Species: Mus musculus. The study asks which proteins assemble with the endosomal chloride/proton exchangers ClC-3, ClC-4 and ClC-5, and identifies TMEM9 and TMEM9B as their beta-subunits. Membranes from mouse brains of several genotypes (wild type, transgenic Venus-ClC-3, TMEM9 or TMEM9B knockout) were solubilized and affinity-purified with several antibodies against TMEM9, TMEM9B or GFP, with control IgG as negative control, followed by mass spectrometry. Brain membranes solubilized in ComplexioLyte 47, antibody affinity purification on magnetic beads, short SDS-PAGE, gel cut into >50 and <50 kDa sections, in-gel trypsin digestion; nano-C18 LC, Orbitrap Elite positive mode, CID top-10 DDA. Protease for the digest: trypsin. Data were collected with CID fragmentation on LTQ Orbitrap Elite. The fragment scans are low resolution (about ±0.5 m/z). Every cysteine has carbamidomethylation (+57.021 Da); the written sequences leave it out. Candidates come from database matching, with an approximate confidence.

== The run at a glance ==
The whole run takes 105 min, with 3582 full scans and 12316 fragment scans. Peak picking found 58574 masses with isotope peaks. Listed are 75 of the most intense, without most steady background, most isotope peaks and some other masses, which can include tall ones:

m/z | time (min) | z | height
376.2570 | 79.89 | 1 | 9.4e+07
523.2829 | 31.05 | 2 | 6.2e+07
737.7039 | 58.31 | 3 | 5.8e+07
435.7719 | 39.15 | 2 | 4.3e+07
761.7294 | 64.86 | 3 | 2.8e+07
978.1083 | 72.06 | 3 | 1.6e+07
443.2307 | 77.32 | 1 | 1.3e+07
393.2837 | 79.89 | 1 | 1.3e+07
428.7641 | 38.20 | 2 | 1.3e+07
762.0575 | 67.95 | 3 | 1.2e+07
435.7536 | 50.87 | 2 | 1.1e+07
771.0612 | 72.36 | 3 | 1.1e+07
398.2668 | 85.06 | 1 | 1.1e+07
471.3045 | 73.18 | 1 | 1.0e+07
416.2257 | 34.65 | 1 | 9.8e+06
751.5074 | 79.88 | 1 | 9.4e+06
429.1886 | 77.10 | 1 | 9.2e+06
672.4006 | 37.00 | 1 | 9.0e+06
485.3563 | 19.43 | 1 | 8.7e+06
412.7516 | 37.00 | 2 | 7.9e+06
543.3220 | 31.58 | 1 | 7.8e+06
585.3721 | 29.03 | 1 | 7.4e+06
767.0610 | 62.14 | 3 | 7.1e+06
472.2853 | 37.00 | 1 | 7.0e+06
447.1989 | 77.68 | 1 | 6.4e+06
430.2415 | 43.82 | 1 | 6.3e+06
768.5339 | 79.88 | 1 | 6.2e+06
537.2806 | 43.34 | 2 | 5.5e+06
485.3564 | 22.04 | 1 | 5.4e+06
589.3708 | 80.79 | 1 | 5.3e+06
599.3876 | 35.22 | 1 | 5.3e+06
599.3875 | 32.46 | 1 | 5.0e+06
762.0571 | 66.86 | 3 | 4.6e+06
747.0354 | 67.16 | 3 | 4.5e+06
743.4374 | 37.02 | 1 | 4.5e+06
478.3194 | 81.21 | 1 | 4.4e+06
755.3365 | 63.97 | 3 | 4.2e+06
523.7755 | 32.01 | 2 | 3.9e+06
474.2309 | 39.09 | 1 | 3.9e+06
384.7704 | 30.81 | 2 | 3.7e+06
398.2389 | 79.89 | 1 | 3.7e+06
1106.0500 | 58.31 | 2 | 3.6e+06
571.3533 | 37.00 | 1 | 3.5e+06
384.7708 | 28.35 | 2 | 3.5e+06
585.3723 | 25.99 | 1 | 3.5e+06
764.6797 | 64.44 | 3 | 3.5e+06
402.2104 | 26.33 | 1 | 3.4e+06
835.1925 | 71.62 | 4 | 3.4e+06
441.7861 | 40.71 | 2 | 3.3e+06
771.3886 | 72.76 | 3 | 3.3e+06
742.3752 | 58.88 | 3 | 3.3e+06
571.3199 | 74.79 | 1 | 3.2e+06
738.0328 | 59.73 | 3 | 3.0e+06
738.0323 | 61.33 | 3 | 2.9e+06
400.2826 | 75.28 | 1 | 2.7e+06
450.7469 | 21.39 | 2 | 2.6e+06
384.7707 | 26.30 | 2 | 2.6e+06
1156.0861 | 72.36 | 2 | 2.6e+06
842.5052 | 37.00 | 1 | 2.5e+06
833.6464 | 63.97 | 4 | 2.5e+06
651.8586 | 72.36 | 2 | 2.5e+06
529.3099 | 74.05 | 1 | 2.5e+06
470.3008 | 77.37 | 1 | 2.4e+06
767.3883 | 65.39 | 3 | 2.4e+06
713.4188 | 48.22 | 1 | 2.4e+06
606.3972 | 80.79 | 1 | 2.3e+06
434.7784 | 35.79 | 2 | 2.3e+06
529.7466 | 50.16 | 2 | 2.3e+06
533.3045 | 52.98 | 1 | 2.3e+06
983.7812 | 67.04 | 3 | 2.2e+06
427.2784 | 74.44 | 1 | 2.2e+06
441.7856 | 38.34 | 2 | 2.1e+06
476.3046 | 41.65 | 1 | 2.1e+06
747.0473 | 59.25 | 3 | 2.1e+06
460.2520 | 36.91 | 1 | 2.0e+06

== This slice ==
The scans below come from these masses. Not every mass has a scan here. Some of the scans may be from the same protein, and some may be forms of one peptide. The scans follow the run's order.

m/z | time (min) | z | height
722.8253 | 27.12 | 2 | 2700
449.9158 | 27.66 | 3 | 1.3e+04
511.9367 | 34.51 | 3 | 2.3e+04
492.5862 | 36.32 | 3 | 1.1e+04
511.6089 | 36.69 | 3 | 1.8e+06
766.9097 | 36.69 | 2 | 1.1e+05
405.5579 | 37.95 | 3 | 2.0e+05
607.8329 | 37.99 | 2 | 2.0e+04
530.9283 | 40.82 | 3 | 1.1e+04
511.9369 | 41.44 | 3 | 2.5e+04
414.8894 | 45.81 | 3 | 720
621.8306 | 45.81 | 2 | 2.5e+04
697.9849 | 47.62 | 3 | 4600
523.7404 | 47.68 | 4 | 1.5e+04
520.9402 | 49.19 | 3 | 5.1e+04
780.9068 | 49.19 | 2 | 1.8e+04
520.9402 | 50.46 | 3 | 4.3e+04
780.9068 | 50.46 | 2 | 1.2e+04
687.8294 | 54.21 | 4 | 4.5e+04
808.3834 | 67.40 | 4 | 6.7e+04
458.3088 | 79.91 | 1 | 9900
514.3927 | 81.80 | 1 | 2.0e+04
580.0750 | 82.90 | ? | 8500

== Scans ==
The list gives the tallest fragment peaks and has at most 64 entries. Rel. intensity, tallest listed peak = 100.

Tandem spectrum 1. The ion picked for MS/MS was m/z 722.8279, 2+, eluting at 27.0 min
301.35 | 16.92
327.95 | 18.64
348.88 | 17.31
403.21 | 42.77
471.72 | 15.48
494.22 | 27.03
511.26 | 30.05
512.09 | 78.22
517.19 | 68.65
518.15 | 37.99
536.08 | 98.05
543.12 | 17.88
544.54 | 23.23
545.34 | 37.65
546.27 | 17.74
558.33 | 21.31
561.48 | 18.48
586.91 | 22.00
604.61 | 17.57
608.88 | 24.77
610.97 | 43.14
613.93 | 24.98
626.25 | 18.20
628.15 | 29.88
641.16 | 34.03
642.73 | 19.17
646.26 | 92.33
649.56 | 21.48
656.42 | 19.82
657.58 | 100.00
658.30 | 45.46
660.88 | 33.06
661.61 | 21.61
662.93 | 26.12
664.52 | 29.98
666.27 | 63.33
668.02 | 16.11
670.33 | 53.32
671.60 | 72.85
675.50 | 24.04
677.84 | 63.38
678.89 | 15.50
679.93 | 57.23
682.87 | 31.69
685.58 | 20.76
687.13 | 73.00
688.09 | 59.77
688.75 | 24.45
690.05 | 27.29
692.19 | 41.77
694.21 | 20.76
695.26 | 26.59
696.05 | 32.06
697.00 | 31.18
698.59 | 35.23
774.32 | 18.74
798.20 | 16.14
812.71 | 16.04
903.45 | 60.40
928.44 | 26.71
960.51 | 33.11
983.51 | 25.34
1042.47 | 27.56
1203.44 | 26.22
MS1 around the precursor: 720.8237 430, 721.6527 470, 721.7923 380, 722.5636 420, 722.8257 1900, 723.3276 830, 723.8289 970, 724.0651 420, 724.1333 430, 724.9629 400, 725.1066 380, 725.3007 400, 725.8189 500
Peak assignments: 403.21 (y3 +PMR), 517.19 (y4 +N), 646.26 (y5 +E), 774.32 (y6 +K), 903.45 (y7 +E), 960.51 (y8 +G), 1203.44 (y10 +DQ), 666.27 (y11^2 +Q), 928.44 (b8), 1042.47 (b9 +N)
Match: (ac)-AQDQGEKENPMR
Assignment confidence: good, 95%
Could also be: none close

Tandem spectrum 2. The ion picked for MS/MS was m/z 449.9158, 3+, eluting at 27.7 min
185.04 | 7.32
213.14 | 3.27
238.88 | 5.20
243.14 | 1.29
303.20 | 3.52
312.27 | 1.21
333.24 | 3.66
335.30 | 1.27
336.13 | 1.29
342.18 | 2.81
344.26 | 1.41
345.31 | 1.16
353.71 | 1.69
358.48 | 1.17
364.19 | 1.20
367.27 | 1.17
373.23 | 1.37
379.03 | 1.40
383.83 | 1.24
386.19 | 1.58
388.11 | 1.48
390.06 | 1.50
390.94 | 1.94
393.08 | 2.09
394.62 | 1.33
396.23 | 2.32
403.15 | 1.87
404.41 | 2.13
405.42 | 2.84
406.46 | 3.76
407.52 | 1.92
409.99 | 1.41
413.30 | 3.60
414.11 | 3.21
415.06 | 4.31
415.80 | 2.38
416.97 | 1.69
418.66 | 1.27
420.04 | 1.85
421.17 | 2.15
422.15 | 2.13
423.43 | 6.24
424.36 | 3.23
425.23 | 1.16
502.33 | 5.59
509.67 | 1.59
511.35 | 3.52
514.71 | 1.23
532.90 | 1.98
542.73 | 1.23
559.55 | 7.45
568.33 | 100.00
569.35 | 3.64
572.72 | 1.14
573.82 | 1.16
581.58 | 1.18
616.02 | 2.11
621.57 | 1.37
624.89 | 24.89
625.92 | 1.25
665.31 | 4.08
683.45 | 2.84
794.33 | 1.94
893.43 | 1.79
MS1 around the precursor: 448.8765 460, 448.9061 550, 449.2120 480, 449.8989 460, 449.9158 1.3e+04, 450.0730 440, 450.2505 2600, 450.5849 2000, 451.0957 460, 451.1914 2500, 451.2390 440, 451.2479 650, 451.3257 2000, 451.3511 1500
Peak assignments: 303.20 (y2 +QR), 502.33 (y4 +AQ), 665.31 (y5 +Y), 511.35 (y8^2 +KVE), 568.33 (y9^2 +N), 624.89 (y10^2 +L), 213.14 (b2 +VL), 683.45 (b6), 342.18 (b6^2), 413.30 (y3-H2O)
Match: VLNKVEYAQQR
Assignment confidence: firm, 99%
Could also be: none close

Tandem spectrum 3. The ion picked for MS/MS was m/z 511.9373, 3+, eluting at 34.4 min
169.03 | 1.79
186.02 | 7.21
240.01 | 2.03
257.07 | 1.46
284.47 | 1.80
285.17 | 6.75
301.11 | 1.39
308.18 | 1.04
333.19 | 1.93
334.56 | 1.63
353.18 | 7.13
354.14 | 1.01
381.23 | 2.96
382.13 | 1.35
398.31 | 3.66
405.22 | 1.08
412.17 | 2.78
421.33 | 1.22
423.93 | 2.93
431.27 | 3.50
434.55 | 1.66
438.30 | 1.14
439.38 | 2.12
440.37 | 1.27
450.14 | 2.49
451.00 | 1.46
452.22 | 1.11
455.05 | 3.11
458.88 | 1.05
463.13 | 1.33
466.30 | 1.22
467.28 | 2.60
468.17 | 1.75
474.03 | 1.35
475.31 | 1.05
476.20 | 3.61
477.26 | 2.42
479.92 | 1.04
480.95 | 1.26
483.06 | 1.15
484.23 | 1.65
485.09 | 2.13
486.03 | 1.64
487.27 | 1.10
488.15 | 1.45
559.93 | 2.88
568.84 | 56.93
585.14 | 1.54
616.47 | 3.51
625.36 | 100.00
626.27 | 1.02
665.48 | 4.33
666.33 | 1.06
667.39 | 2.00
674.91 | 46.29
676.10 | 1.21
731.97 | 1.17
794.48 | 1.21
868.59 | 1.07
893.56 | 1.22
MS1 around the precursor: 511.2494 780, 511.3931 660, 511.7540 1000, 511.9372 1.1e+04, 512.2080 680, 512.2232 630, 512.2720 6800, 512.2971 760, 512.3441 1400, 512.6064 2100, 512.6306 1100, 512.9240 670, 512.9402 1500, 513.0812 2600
Peak assignments: 431.27 (y3 +QQR), 665.48 (y5 +YA), 568.84 (y9^2), 625.36 (y10^2 +L), 674.91 (y11^2 +V), 186.02 (b2 +AN), 398.31 (b4 +VL), 559.93 (y9-H2O^2), 381.23 (b4-NH3), 666.33 (y5 13C)
Match: ANVLN(deam)KVEYAQQR
Assignment confidence: good, 95%
Could also be: none close

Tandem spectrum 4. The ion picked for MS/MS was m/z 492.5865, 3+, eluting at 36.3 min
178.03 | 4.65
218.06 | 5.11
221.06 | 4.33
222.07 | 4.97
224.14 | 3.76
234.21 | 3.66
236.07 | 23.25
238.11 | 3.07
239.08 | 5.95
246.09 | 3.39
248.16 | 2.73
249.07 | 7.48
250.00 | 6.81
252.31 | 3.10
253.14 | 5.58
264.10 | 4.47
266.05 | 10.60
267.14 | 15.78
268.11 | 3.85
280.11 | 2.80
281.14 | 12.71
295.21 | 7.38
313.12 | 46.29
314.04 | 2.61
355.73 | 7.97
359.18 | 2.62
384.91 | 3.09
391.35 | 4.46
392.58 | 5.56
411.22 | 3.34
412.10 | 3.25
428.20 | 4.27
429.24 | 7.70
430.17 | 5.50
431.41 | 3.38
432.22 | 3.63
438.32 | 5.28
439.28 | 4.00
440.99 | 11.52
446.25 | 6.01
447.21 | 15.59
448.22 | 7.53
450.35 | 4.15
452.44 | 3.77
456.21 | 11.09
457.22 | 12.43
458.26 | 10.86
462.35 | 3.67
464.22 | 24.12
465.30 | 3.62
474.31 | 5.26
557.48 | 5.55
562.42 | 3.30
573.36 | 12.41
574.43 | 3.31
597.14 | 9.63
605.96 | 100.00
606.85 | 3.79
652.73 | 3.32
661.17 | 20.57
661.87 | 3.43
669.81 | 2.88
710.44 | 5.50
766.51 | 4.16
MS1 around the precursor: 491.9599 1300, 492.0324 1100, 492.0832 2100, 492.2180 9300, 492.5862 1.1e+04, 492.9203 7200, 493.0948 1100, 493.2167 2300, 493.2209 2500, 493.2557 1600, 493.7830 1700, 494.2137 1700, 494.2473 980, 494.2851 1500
Peak assignments: 246.09 (y2 +AR), 359.18 (y3 +L), 573.36 (y5 +DV), 710.44 (y6 +H), 605.96 (y11^2), 447.21 (y12^3 +Q), 266.05 (b2 +HQ), 238.11 (a2), 574.43 (y5 13C)
Match: HQPFANAHDVLAR
Assignment confidence: firm, 99%
Could also be: none close

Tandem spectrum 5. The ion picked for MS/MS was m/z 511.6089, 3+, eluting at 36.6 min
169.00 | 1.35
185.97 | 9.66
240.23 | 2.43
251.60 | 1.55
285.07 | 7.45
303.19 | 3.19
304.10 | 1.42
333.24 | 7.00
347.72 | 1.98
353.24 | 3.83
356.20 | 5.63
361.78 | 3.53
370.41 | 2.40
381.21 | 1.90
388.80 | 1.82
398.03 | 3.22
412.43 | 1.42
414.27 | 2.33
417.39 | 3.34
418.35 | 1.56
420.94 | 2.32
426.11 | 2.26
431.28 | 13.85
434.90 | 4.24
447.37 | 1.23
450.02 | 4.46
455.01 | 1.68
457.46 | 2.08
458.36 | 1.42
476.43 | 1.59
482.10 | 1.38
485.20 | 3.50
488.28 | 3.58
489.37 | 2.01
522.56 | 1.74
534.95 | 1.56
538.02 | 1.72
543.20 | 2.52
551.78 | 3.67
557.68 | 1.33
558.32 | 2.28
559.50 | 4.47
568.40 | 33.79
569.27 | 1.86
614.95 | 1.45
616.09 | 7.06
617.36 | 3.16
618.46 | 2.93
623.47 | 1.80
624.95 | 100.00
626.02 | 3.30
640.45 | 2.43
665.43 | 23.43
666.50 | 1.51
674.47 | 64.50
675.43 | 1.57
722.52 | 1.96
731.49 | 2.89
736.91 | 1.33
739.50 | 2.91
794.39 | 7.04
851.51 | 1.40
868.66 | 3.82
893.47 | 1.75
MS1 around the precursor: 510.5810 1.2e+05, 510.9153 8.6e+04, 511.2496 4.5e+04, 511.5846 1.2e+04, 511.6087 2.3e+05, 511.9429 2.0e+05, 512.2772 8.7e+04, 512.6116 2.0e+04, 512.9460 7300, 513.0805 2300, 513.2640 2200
Against scan 3, this peptide measures about 0.99 Da lighter. Recurring here: that scan's b2, y3, y5, y9^2, y10^2 and y11^2.
Peak assignments: 303.19 (y2 +QR), 431.28 (y3 +Q), 665.43 (y5 +YA), 794.39 (y6 +E), 568.40 (y9^2 +NKV), 624.95 (y10^2 +L), 674.47 (y11^2 +V), 731.49 (y12^2 +N), 185.97 (b2 +AN), 285.07 (b3 +V), 640.45 (b6 +LNK), 739.50 (b7 +V), 868.66 (b8 +E), 434.90 (b8^2), 551.78 (b10^2 +YA), 414.27 (y3-NH3), 666.50 (y5 13C)
Match: ANVLNKVEYAQQR
Assignment confidence: firm, 99%
Could also be: none close

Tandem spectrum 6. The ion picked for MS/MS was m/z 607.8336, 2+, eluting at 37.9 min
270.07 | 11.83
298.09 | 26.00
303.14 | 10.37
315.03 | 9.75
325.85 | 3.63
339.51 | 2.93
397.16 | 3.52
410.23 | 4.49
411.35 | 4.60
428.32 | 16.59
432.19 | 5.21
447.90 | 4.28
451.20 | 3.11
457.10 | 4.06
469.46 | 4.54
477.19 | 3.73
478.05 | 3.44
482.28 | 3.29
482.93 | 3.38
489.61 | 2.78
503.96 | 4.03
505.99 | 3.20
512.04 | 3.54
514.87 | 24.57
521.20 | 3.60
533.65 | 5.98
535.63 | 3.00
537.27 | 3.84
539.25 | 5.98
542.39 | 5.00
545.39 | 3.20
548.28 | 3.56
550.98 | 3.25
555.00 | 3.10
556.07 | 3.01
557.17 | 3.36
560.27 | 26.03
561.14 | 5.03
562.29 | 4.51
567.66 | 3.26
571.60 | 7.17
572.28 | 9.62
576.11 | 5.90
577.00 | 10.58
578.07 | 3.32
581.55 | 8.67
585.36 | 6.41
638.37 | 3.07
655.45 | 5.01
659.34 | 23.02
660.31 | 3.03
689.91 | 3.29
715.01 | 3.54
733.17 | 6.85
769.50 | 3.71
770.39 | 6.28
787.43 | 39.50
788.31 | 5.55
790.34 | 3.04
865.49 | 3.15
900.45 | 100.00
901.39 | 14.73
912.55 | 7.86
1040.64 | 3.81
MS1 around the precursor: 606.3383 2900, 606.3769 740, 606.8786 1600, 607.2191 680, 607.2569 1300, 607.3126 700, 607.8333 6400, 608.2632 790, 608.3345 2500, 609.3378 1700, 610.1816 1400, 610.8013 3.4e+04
Peak assignments: 303.14 (y2 +QR), 432.19 (y3 +E), 560.27 (y4 +Q), 659.34 (y5 +V), 787.43 (y6 +Q), 900.45 (y7 +L), 514.87 (y8^2 +K), 315.03 (b2 +WK), 428.32 (b3 +L), 655.45 (b5 +QV), 912.55 (b7 +QE), 1040.64 (b8 +Q), 770.39 (y6-NH3), 298.09 (b2-NH3), 410.23 (b3-H2O), 539.25 (b4-NH3), 638.37 (b5-NH3), 561.14 (y4 13C), 660.31 (y5 13C), 788.31 (y6 13C), 901.39 (y7 13C)
Match: WKLQVQEQR
Assignment confidence: firm, 99%
Could also be: none close

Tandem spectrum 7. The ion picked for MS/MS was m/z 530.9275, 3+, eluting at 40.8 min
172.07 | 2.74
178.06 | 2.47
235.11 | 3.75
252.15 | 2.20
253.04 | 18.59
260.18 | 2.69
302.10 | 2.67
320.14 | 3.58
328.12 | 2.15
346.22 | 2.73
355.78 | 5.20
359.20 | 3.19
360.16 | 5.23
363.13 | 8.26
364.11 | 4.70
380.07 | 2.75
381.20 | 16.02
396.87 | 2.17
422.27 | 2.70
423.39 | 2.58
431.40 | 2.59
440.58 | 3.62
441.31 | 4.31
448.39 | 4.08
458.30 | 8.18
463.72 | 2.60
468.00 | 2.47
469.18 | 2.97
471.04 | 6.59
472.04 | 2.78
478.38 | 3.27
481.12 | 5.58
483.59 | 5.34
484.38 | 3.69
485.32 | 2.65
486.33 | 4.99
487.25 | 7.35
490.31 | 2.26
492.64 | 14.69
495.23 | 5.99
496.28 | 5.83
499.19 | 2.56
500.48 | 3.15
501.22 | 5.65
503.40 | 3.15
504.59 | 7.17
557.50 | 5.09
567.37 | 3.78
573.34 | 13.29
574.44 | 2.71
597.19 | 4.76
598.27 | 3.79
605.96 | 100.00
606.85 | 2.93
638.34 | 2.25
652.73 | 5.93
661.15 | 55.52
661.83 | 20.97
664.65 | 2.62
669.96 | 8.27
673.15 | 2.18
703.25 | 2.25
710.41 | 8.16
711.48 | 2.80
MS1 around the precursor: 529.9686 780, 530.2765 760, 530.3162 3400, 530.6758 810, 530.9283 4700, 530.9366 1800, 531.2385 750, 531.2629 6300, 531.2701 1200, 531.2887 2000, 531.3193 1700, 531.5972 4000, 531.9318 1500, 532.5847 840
Relative to scan 4, this peptide measures about 115.02 Da heavier. Recurring here: that scan's y3, y5, y6 and y11^2. Shifted by that mass: that scan's b2 to 381.20 (b3 here).
Peak assignments: 359.20 (y3 +LAR), 458.30 (y4 +V), 573.34 (y5 +D), 710.41 (y6 +H), 605.96 (y11^2), 669.96 (y12^2 +Q), 492.64 (y13^3 +H), 253.04 (b2 +DH), 381.20 (b3 +Q), 235.11 (b2-H2O), 363.13 (b3-H2O), 574.44 (y5 13C), 711.48 (y6 13C)
Match: DHQPFANAHDVLAR
Assignment confidence: firm, 99%
Could also be: none close

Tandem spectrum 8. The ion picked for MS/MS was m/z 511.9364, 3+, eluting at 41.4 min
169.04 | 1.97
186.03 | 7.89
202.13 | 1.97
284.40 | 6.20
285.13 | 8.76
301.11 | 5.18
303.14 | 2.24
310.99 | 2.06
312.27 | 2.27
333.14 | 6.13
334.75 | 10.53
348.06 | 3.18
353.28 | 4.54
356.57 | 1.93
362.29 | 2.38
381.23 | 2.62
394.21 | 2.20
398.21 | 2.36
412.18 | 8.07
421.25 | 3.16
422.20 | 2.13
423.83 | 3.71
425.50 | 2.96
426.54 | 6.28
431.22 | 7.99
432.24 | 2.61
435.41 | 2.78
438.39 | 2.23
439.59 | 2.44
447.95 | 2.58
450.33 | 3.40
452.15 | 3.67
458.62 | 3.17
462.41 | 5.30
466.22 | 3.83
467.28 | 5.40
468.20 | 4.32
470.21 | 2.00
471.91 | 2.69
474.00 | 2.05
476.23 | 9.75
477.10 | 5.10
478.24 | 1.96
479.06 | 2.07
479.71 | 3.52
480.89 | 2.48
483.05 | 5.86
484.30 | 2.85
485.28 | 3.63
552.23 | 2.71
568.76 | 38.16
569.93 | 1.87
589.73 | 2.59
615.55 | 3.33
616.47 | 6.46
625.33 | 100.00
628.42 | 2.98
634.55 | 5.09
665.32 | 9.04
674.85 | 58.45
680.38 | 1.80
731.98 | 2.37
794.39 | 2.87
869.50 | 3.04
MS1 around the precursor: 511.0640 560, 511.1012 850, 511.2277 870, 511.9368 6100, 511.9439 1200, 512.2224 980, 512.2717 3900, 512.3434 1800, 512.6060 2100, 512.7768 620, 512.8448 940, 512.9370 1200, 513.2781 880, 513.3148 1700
The same precursor as scan 3, but 7 min later. Recurring here: that scan's b2, b4, y3, y5, y9^2, y10^2 and y11^2.
Peak assignments: 303.14 (y2 +QR), 431.22 (y3 +Q), 665.32 (y5 +YA), 794.39 (y6 +E), 568.76 (y9^2 +N(deam)KV), 625.33 (y10^2 +L), 674.85 (y11^2 +V), 731.98 (y12^2 +N), 186.03 (b2 +AN), 285.13 (b3 +V), 398.21 (b4 +L), 869.50 (b8), 432.24 (y3 13C)
Match: ANVLN(deam)KVEYAQQR
Assignment confidence: good, 95%
Could also be: none close

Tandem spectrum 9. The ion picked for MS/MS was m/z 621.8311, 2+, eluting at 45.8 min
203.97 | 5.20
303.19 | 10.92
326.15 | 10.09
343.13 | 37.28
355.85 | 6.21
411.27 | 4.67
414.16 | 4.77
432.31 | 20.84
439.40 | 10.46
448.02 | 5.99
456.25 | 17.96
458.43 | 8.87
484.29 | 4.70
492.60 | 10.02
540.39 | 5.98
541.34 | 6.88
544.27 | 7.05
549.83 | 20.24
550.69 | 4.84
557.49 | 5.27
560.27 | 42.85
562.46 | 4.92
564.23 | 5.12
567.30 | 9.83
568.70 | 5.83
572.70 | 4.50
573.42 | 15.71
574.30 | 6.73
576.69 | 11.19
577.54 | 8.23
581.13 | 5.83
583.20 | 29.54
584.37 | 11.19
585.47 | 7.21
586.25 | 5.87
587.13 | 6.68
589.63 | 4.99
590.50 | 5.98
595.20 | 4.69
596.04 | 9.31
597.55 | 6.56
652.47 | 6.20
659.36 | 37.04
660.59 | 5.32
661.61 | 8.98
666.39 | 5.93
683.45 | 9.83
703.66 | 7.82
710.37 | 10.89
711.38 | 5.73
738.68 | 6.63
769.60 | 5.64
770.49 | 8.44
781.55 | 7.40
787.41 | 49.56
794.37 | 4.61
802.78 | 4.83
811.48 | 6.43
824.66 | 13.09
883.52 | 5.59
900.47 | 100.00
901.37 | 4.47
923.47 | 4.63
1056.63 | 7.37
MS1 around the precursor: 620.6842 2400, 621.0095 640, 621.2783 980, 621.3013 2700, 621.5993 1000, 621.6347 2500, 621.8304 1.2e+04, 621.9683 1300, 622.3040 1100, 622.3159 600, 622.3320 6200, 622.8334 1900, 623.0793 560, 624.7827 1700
Against scan 6, this peptide measures about 27.99 Da heavier. Recurring here: scan 6's y2, y3, y4, y5, y6 and y7. Moved by the same mass: scan 6's b2 to 343.13, b3 to 456.25, b5 to 683.45.
Peak assignments: 303.19 (y2 +QR), 432.31 (y3 +E), 560.27 (y4 +Q), 659.36 (y5 +V), 787.41 (y6 +Q), 900.47 (y7 +L), 1056.63 (y8 +K(fo)), 343.13 (b2 +WK(fo)), 456.25 (b3 +L), 584.37 (b4 +Q), 683.45 (b5 +V), 811.48 (b6 +Q), 414.16 (y3-H2O), 883.52 (y7-NH3), 326.15 (b2-NH3), 567.30 (b4-NH3), 666.39 (b5-NH3), 794.37 (b6-NH3), 923.47 (b7-NH3), 901.37 (y7 13C)
Match: WK(fo)LQVQEQR
Assignment confidence: good, 90%
Could also be: none close

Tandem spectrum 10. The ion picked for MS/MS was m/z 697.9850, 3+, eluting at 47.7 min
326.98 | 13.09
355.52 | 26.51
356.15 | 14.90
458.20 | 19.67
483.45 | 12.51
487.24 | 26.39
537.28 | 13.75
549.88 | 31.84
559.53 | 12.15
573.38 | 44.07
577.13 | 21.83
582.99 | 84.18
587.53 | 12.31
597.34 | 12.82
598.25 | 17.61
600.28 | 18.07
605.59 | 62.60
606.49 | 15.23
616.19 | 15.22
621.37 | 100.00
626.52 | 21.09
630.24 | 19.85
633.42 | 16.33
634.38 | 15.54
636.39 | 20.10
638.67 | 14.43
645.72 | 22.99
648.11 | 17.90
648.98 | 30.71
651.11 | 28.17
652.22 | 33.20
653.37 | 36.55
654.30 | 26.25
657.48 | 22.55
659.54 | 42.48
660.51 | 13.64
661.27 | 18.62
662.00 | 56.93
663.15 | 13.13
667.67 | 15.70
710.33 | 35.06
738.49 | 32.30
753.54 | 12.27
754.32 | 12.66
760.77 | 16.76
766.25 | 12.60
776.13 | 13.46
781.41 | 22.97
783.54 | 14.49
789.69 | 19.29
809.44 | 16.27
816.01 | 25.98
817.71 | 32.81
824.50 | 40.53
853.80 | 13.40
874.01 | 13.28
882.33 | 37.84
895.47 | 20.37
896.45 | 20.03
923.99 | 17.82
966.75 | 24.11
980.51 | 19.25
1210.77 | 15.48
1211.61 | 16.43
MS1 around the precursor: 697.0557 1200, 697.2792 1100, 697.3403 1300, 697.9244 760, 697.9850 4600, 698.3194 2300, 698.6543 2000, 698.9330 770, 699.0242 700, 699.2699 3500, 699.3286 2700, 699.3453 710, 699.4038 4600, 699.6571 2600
Compared with scan 7, this peptide measures about 501.17 Da heavier. Shared peaks include scan 7's y4, y5, y6 and y11^2. Shifted by that mass: scan 7's b2 to 754.32 (b7 here), b3 to 882.33 (b8 here).
Peak assignments: 458.20 (y4), 573.38 (y5 +D), 710.33 (y6 +H), 781.41 (y7 +A), 895.47 (y8 +N), 1210.77 (y11 +PFA), 605.59 (y11^2), 738.49 (y13^2 +HQ), 824.50 (y15^2 +GD), 874.01 (y16^2 +V), 582.99 (y16^3), 621.37 (y17^3 +D), 754.32 (b7), 882.33 (b8 +Q), 760.77 (b14^2), 817.71 (b15^2 +D), 923.99 (b17^2 +VL)
Match: DDDVGDHQPFANAHDVLAR
Assignment confidence: firm, 99%
Could also be: none close

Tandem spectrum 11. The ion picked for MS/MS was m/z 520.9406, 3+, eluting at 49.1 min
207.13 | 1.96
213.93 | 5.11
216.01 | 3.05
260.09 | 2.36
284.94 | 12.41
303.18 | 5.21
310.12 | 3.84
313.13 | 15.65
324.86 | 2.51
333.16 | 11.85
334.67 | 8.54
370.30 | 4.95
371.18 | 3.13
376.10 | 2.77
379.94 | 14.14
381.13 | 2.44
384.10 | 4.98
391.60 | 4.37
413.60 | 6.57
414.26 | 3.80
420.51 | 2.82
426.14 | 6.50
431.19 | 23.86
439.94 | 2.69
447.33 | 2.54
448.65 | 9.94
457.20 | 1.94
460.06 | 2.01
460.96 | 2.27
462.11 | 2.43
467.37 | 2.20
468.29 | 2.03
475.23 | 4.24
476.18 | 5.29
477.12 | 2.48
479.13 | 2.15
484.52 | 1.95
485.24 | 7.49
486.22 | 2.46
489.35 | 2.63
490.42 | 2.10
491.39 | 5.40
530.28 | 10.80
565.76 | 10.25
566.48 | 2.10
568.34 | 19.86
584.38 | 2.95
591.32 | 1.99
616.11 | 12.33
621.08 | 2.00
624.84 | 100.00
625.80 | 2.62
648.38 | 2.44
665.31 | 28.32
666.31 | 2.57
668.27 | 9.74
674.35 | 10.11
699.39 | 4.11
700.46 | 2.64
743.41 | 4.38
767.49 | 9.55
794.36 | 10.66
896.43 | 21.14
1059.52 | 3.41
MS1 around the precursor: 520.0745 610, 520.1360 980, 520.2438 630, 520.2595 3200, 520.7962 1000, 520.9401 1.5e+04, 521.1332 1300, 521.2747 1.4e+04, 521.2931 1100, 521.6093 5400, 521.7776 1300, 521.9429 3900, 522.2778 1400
Against scan 5, the neutral mass is about 28.00 Da heavier. Shared peaks include that scan's y2, y3, y5, y6, y9^2, y10^2 and y11^2. Moved by the same mass, divided by the ion's charge: that scan's b3 to 313.13, b6 to 668.27, b7 to 767.49, b8 to 896.43, b8^2 to 448.65.
Peak assignments: 303.18 (y2 +QR), 431.19 (y3 +Q), 665.31 (y5 +YA), 333.16 (y5^2), 794.36 (y6 +E), 447.33 (y7^2 +V), 568.34 (y9^2 +NK), 624.84 (y10^2 +L), 674.35 (y11^2 +V), 313.13 (b3 +(fo)-ANV), 426.14 (b4 +L), 668.27 (b6 +NK), 334.67 (b6^2), 767.49 (b7 +V), 896.43 (b8 +E), 448.65 (b8^2), 1059.52 (b9 +Y), 530.28 (b9^2), 565.76 (b10^2 +A), 485.24 (y4-NH3), 486.22 (y4-NH3 13C), 666.31 (y5 13C)
Match: (fo)-ANVLNKVEYAQQR
Assignment confidence: good, 85%
Could also be: none close

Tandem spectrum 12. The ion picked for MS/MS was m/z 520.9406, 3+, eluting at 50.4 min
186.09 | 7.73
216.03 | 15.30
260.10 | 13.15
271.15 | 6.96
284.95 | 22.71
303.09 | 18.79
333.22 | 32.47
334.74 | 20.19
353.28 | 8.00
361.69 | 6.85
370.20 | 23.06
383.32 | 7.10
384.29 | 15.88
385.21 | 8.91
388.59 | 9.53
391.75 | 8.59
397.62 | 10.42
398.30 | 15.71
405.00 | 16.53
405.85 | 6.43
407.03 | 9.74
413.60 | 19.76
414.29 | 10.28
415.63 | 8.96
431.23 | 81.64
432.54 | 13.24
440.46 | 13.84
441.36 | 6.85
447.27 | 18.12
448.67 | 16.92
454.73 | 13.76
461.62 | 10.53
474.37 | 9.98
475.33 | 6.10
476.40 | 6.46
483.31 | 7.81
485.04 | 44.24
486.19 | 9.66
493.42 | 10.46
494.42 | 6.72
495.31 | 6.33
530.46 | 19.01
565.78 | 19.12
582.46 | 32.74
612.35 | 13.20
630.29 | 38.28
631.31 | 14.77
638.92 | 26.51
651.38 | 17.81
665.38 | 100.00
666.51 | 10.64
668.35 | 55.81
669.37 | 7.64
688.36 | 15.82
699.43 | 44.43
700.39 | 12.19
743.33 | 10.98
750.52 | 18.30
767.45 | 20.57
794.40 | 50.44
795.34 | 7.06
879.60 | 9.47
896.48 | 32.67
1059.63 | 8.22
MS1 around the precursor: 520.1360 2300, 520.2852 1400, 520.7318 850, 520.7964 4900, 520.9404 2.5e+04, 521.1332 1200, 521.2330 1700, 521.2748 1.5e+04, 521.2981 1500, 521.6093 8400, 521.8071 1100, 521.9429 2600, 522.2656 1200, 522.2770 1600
Same precursor as scan 11. A modification may sit on another residue here, which would move the fragments between the two sites. The peaks in common include scan 11's b9^2, b10^2, y2, y3, y5, y5^2, y6 and y7^2.
Peak assignments: 303.09 (y2 +QR), 431.23 (y3 +Q), 665.38 (y5 +YA), 333.22 (y5^2), 794.40 (y6 +E), 397.62 (y6^2), 447.27 (y7^2 +V), 582.46 (y9^2 +NK(fo)), 638.92 (y10^2 +L), 688.36 (y11^2 +V), 186.09 (b2 +AN), 398.30 (b4 +VL), 668.35 (b6 +NK(fo)), 334.74 (b6^2), 767.45 (b7 +V), 384.29 (b7^2), 896.48 (b8 +E), 448.67 (b8^2), 1059.63 (b9 +Y), 530.46 (b9^2), 565.78 (b10^2 +A), 630.29 (b11^2 +Q), 370.20 (a4), 666.51 (y5 13C), 669.37 (b6 13C), 795.34 (y6 13C)
Match: ANVLNK(fo)VEYAQQR
Assignment confidence: good, 90%
Could also be: none close

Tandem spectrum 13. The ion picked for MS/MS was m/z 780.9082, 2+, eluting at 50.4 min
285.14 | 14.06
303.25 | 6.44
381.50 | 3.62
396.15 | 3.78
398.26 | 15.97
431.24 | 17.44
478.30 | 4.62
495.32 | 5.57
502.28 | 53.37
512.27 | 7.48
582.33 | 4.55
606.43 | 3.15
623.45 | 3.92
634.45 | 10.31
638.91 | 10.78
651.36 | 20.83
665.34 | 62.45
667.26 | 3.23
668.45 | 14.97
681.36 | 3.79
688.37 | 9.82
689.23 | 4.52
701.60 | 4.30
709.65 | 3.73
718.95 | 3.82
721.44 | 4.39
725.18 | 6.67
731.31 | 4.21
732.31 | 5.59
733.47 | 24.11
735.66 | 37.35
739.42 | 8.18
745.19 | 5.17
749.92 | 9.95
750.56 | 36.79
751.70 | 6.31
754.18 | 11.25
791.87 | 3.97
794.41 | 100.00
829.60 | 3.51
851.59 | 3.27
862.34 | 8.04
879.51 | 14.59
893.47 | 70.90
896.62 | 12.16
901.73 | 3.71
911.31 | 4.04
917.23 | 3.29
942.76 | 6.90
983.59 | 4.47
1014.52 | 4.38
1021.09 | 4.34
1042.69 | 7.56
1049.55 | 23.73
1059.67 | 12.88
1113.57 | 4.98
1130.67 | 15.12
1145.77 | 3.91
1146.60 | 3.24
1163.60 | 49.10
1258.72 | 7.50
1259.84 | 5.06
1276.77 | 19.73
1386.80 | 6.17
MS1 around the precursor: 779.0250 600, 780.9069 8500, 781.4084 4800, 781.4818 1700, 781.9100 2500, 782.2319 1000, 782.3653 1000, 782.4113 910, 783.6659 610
The same neutral mass as scan 11, in a different charge state. A modification may sit on another residue here, which would move the fragments between the two sites. The peaks in common include scan 11's b6, b8, b9, y2, y3, y5 and y6.
Peak assignments: 303.25 (y2 +QR), 431.24 (y3 +Q), 502.28 (y4 +A), 665.34 (y5 +Y), 794.41 (y6 +E), 893.47 (y7 +V), 1049.55 (y8 +K(fo)), 1163.60 (y9 +N), 582.33 (y9^2), 1276.77 (y10 +L), 638.91 (y10^2), 688.37 (y11^2 +V), 285.14 (b3 +ANV), 398.26 (b4 +L), 512.27 (b5 +N), 668.45 (b6 +K(fo)), 896.62 (b8 +VE), 1059.67 (b9 +Y), 1130.67 (b10 +A), 1386.80 (b12 +QQ), 495.32 (b5-NH3), 651.36 (b6-NH3), 879.51 (b8-NH3), 1042.69 (b9-NH3), 1113.57 (b10-NH3), 739.42 (a7)
Match: ANVLNK(fo)VEYAQQR
Assignment confidence: good, 90%
Could also be: none close

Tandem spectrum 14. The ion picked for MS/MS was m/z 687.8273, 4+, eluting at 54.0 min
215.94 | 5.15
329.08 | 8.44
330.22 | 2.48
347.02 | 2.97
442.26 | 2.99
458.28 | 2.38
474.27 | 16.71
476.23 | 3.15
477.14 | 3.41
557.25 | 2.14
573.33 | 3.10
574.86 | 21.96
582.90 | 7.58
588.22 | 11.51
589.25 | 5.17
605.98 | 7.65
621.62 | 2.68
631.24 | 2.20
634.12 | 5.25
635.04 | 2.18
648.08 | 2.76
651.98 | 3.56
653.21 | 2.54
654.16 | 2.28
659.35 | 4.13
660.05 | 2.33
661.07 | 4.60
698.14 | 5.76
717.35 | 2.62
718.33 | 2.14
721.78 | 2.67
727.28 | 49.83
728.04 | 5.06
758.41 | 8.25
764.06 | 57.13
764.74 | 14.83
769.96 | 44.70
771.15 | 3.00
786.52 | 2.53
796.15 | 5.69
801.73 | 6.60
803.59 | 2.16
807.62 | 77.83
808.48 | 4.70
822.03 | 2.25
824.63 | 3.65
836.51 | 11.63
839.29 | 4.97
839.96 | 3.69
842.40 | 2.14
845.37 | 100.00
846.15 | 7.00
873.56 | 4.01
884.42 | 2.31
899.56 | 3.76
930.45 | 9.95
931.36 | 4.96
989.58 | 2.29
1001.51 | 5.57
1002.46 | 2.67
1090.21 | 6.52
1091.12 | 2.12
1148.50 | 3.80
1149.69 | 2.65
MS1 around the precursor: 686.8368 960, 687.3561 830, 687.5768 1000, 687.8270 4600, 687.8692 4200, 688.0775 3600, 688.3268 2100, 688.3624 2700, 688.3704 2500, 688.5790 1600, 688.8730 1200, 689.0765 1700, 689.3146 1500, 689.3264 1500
Relative to scan 10, the neutral mass is about 656.35 Da heavier. The peaks in common include scan 10's y4, y5 and y15^2.
Peak assignments: 458.28 (y4), 573.33 (y5 +D), 824.63 (y15^2), 1090.21 (y20^2), 727.28 (y20^3), 807.62 (y22^3 +LQ), 845.37 (y23^3 +L), 329.08 (b3 +SQL), 442.26 (b4 +L), 764.74 (b21^3), 758.41 (b21-H2O^3), 769.96 (b14^2 or y21^3)
Match: SQLLQSDDDVGDHQPFANAHDVLAR
Assignment confidence: firm, 99%
Could also be: none close

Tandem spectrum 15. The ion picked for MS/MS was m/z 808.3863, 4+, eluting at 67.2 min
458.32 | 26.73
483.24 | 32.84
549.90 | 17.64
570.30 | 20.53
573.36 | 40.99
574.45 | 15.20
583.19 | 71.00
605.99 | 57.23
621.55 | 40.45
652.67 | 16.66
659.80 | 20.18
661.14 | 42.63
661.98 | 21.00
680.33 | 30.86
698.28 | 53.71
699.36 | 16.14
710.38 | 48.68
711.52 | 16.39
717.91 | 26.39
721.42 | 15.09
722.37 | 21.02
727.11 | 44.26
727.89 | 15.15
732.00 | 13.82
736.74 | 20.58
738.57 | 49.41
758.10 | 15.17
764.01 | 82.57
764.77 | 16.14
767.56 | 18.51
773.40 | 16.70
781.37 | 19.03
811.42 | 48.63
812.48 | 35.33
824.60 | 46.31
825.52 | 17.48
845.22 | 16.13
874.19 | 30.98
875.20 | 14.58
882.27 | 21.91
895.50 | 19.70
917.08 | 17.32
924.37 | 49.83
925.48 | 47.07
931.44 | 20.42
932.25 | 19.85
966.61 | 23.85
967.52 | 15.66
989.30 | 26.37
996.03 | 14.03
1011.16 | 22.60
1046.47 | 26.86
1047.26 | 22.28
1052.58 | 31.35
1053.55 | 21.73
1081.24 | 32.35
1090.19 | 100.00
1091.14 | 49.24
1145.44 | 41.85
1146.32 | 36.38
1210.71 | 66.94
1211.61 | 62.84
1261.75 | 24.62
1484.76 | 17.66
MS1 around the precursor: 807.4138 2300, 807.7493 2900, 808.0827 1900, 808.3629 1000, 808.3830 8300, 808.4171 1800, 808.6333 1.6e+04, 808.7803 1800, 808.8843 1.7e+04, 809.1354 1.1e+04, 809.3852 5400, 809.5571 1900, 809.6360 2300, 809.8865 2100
Peak assignments: none
Match: unassigned

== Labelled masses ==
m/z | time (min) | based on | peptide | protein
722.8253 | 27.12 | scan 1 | (ac)-AQDQGEKENPMR | Rpl11
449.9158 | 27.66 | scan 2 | VLNKVEYAQQR | Tmem9b
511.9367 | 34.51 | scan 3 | ANVLN(deam)KVEYAQQR | Tmem9b
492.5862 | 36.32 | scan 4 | HQPFANAHDVLAR | Tmem9b
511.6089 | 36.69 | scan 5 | ANVLNKVEYAQQR | Tmem9b
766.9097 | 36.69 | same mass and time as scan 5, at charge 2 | ANVLNKVEYAQQR | Tmem9b
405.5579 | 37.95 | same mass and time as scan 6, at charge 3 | WKLQVQEQR | Tmem9b (or a close relative)
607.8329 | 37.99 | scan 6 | WKLQVQEQR | Tmem9b (or a close relative)
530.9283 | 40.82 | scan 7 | DHQPFANAHDVLAR | Tmem9b
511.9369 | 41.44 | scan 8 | ANVLN(deam)KVEYAQQR | Tmem9b
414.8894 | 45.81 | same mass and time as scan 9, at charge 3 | WK(fo)LQVQEQR | Tmem9b (or a close relative)
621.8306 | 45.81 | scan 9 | WK(fo)LQVQEQR | Tmem9b (or a close relative)
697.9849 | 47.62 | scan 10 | DDDVGDHQPFANAHDVLAR | Tmem9b
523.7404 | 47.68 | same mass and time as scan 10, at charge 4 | DDDVGDHQPFANAHDVLAR | Tmem9b
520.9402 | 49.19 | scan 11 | (fo)-ANVLNKVEYAQQR | Tmem9b
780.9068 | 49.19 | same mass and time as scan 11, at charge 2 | (fo)-ANVLNKVEYAQQR | Tmem9b
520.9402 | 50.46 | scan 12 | ANVLNK(fo)VEYAQQR | Tmem9b
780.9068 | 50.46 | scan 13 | ANVLNK(fo)VEYAQQR | Tmem9b
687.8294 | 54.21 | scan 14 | SQLLQSDDDVGDHQPFANAHDVLAR | Tmem9b
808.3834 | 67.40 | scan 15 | unassigned | -
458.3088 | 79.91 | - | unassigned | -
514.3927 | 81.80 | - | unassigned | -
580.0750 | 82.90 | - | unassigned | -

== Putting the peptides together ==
- Scans 2, 3, 4, 5, 6, 7, 8, 9, 10, 11, 12, 13 and 14: 7 peptides of Transmembrane protein 9B (Tmem9b, Q9JJR8). These scans cover residues 138-162 and 167-188 of its 199 residues. 1 of the peptides could also come from a close relative.